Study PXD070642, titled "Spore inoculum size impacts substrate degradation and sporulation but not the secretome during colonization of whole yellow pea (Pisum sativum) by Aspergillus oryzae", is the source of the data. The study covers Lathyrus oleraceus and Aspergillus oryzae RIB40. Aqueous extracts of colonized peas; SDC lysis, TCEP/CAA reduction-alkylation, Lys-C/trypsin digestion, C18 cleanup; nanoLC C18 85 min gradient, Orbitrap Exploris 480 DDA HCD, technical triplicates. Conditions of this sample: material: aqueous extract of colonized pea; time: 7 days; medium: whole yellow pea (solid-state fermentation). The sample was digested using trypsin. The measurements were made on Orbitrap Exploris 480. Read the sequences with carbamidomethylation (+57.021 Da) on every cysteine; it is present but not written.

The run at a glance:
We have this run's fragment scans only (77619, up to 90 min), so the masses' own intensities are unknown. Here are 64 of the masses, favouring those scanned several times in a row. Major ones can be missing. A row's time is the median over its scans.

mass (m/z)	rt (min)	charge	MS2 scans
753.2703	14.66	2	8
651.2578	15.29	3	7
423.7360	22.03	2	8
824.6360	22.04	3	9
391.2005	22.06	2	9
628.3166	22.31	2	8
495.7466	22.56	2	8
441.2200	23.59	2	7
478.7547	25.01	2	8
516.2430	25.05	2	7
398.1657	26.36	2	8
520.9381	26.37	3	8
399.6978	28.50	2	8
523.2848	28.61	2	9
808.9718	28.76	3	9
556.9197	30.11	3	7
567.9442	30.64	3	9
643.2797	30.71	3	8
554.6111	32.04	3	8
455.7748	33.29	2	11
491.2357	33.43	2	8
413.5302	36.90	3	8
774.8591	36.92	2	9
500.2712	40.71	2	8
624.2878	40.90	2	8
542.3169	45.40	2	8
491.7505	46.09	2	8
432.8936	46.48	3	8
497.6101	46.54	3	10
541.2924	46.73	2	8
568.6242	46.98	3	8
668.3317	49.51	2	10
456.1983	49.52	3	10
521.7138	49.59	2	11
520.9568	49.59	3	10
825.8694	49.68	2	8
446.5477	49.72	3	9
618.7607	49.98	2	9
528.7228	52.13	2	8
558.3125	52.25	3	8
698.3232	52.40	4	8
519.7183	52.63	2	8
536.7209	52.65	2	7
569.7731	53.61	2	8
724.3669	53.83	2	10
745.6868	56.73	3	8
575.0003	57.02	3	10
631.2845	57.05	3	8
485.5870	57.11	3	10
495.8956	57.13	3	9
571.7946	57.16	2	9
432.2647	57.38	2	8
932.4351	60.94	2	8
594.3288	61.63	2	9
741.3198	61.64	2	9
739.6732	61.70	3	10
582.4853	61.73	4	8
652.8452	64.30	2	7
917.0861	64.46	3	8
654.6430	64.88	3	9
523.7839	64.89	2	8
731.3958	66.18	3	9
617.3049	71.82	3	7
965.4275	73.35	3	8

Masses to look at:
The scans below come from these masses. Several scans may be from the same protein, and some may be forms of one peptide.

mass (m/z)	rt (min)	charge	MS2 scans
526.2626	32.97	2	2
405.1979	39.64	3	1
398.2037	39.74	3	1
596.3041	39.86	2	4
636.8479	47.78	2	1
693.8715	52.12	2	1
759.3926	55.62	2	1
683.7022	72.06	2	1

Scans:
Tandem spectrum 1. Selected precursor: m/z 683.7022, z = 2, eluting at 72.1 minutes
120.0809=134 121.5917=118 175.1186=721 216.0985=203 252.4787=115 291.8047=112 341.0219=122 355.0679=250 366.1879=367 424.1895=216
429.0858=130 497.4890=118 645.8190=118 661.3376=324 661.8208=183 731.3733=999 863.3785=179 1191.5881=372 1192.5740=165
Peptide matches: no confident match

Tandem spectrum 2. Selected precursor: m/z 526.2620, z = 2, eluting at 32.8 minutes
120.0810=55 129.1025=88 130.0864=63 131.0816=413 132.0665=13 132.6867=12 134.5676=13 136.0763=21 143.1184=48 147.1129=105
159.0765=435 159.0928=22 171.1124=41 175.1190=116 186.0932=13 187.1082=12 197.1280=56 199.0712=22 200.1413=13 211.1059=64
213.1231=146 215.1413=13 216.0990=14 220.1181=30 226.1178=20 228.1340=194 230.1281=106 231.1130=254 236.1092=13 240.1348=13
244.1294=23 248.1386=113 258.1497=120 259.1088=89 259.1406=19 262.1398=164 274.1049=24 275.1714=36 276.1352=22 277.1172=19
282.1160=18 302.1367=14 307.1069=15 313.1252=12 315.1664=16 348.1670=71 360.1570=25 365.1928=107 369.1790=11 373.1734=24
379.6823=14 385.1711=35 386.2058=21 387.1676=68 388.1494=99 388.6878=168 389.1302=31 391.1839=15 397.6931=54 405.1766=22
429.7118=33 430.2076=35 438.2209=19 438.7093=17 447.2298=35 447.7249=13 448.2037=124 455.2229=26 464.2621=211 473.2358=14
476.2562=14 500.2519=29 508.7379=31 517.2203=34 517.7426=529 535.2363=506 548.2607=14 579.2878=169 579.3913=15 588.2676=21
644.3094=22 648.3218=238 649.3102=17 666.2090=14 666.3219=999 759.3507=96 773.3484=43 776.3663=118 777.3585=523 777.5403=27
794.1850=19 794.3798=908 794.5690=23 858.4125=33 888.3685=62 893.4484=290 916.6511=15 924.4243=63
Peptide matches: no reliable match

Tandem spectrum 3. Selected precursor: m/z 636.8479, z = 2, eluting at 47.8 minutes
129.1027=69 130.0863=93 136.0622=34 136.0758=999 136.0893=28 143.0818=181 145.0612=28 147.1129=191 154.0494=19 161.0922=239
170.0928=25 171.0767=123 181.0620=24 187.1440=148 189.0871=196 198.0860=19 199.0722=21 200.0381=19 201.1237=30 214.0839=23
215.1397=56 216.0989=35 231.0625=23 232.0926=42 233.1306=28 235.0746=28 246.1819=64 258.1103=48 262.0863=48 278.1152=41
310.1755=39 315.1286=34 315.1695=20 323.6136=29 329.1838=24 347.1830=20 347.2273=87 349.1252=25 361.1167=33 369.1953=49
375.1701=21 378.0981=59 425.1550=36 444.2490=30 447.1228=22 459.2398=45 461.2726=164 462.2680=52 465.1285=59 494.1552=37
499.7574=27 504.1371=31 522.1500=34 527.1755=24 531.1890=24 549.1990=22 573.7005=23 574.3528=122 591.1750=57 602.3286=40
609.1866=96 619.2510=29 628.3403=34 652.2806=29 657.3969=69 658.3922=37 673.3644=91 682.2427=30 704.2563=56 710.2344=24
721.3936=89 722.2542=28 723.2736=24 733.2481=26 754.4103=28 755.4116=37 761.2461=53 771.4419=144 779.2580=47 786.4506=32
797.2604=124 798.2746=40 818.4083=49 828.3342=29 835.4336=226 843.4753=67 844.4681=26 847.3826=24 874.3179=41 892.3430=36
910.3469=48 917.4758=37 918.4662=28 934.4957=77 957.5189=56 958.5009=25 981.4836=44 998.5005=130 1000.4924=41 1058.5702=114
Peptide matches:
1) TLTNGLAEQLGR	moderate
Protein: DNA, SC026 (AO090026000357, Q2UF42), if the peptide is right
Annotated peaks:
187.1440 → a2
215.1397 → b2
602.3286 → y5
628.3403 → prec-NH3++
673.3644 → y6
786.4506 → y7
843.4753 → y8
957.5189 → y9
1058.5702 → y10

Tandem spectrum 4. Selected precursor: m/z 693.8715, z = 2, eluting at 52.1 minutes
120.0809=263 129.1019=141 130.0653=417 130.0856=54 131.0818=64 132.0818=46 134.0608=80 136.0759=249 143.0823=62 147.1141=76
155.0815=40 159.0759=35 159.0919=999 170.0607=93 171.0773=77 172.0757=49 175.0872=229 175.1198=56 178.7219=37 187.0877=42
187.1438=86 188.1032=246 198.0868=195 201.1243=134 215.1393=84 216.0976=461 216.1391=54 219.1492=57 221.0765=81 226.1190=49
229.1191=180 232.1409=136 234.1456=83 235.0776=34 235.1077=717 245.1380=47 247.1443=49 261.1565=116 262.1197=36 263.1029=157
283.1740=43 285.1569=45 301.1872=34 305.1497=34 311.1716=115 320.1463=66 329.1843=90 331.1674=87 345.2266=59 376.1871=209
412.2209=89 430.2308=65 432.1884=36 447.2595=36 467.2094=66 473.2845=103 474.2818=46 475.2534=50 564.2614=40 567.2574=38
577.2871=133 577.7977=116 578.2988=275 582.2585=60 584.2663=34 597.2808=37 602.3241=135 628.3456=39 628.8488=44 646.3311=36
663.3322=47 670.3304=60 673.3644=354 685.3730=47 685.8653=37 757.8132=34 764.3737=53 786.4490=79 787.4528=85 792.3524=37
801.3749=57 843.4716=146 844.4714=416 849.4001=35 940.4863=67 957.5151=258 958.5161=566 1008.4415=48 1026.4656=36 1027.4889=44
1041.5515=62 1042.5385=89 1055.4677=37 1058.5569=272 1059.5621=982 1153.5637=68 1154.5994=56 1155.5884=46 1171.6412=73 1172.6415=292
Peptide matches:
1) NTLTNGLAEQLGR	very strong
Protein: DNA, SC026 (AO090026000357, Q2UF42)
Annotated peaks:
175.1198 → y1
188.1032 → a2
198.0868 → b2-H2O
216.0976 → b2
232.1409 → y2
285.1569 → int. NGL
301.1872 → a3
311.1716 → b3-H2O
329.1843 → b3
345.2266 → y3
412.2209 → b4-H2O
430.2308 → b4
473.2845 → y4
584.2663 → b6-NH3
602.3241 → y5
628.3456 → y12-NH3++
628.8488 → y12-NH3++ isotope
673.3644 → y6
786.4490 → y7
843.4716 → y8
940.4863 → y9-NH3
957.5151 → y9
1058.5569 → y10
1171.6412 → y11

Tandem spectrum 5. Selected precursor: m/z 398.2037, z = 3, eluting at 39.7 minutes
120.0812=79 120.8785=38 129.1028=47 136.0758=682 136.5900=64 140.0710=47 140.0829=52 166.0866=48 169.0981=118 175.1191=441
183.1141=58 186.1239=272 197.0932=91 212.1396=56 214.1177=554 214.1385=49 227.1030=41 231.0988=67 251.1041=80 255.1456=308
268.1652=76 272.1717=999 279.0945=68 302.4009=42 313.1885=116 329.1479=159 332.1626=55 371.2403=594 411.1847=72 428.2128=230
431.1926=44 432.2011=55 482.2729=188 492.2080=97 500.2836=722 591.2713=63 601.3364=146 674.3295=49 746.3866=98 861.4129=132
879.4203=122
Peptide matches:
1) VNVDYTEVPR with an M+1 precursor	very strong
Protein: DNA, SC026 (AO090026000357, Q2UF42)
Annotated peaks:
136.0758 → immonium Y
136.5900 → y2++
175.1191 → y1
186.1239 → y3++
197.0932 → b2-NH3
214.1177 → b2
231.0988 → int. TE
255.1456 → y2-NH3
272.1717 → y2
313.1885 → b3
329.1479 → int. NVD
371.2403 → y3
411.1847 → b4-NH3
428.2128 → b4
482.2729 → y4-H2O
492.2080 → int. NVDY
500.2836 → y4
591.2713 → b5
601.3364 → y5
746.3866 → y6-H2O
861.4129 → y7-H2O
879.4203 → y7

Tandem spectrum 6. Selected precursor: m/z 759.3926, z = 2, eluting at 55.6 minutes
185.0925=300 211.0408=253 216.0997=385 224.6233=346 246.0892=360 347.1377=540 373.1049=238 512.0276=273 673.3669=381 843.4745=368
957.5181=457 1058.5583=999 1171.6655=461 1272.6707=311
Against scan 4, this peptide measures about 131.04 Da heavier. Recurring here: scan 4's y6, y8, y9, y10 and y11. Moved by the same mass: scan 4's b2 to 347.1377 (b3 here).
Peptide matches:
1) MNTLTNGLAEQLGR	strong
Protein: DNA, SC026 (AO090026000357, Q2UF42)
Annotated peaks:
216.0997 → int. NT
246.0892 → b2
347.1377 → b3
673.3669 → y6
843.4745 → y8
957.5181 → y9
1058.5583 → y10
1171.6655 → y11
1272.6707 → y12

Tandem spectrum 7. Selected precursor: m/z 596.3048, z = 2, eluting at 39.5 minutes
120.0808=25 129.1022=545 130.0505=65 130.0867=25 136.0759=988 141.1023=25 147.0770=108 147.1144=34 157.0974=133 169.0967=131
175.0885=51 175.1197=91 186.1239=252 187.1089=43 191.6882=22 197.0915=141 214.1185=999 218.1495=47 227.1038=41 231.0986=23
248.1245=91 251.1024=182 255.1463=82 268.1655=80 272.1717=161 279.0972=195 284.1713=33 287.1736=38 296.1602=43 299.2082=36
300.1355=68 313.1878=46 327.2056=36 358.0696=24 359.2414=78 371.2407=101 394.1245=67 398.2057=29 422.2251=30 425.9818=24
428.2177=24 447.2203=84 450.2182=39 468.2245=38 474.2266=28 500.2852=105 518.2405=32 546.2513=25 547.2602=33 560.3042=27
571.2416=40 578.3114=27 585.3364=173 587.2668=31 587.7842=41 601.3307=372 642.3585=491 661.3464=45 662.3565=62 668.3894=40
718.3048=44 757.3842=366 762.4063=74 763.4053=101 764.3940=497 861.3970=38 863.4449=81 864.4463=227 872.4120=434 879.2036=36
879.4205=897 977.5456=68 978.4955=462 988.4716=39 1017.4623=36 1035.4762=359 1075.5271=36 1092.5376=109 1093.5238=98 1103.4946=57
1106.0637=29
Peptide matches:
1) VNVDYTEVPR	very strong
Protein: DNA, SC026 (AO090026000357, Q2UF42)
Annotated peaks:
136.0759 → immonium Y
175.1197 → y1
186.1239 → a2
197.0915 → b2-NH3
214.1185 → b2
231.0986 → int. TE
251.1024 → int. DY-CO
255.1463 → y2-NH3
272.1717 → y2
279.0972 → int. DY
296.1602 → b3-NH3
313.1878 → b3
371.2407 → y3
428.2177 → b4
500.2852 → y4
587.7842 → prec-NH3++
601.3307 → y5
764.3940 → y6
879.4205 → y7
978.4955 → y8
1092.5376 → y9
Further peaks fit a co-eluting peptide: GVYDDGPEALR (2+, m/z 596.29): b2 157.0974, y3 359.2414, y5 585.3364, y6 642.3585, y7 757.3842, y8 872.4120, y9 1035.4762

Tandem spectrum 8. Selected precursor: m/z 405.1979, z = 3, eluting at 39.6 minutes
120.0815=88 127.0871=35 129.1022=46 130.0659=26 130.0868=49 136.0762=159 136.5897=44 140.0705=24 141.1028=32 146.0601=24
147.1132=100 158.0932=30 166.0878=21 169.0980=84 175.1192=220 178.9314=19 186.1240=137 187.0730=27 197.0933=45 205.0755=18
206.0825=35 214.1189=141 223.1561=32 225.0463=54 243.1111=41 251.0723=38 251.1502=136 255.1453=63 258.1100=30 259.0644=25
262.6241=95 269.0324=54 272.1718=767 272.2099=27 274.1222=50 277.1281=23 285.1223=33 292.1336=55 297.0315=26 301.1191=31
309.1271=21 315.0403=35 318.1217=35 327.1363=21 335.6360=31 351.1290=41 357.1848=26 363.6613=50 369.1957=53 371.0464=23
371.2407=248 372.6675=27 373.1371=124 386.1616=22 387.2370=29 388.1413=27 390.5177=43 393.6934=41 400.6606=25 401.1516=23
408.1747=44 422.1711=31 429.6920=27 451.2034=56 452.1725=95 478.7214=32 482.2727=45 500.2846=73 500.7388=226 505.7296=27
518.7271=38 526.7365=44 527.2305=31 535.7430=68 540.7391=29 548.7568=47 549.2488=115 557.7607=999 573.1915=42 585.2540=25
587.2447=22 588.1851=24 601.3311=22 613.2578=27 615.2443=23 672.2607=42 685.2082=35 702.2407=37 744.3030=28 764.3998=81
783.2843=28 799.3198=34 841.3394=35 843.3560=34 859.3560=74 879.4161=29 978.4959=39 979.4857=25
Relative to scan 7, the neutral mass is about 21.98 Da heavier. The peaks in common include scan 7's b2, y1, y2, y3, y4, y5 and y6.
Peptide matches:
1) VNVDYTEVPR with a sodium ion in place of a proton (+21.982 Da); the site is not settled	strong
Protein: DNA, SC026 (AO090026000357, Q2UF42)
Annotated peaks:
136.0762 → immonium Y
136.5897 → y2++
158.0932 → y1-NH3
175.1192 → y1
186.1240 → y3++
197.0933 → b2-NH3
214.1189 → b2
255.1453 → y2-NH3
272.1718 → y2
351.1290 → int. NVD[Cation:Na]
371.2407 → y3
451.2034 → y7++
482.2727 → y4-H2O
500.2846 → y4
500.7388 → y8++
548.7568 → y9-H2O++
549.2488 → y9-NH3++
557.7607 → y9++
601.3311 → y5
613.2578 → b5
764.3998 → y6
843.3560 → b7

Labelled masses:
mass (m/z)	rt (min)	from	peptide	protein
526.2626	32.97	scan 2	not assigned	-
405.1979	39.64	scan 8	VNVDYTEVPR with a sodium ion in place of a proton (+21.982 Da) (unlocalised)	DNA, SC026 (Q2UF42)
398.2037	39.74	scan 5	VNVDYTEVPR with an M+1 precursor	DNA, SC026 (Q2UF42)
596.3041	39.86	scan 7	VNVDYTEVPR	DNA, SC026 (Q2UF42)
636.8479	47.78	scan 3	TLTNGLAEQLGR (uncertain)	DNA, SC026 (Q2UF42), if the peptide is right
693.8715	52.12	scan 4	NTLTNGLAEQLGR	DNA, SC026 (Q2UF42)
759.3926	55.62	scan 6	MNTLTNGLAEQLGR	DNA, SC026 (Q2UF42)
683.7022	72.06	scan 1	not assigned	-

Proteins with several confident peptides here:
- Scans 4, 5, 6, 7 and 8: 3 peptides of DNA, SC026 (AO090026000357, Q2UF42). These scans cover residues 127-150 of its 156 residues. Scan 3 may belong here too.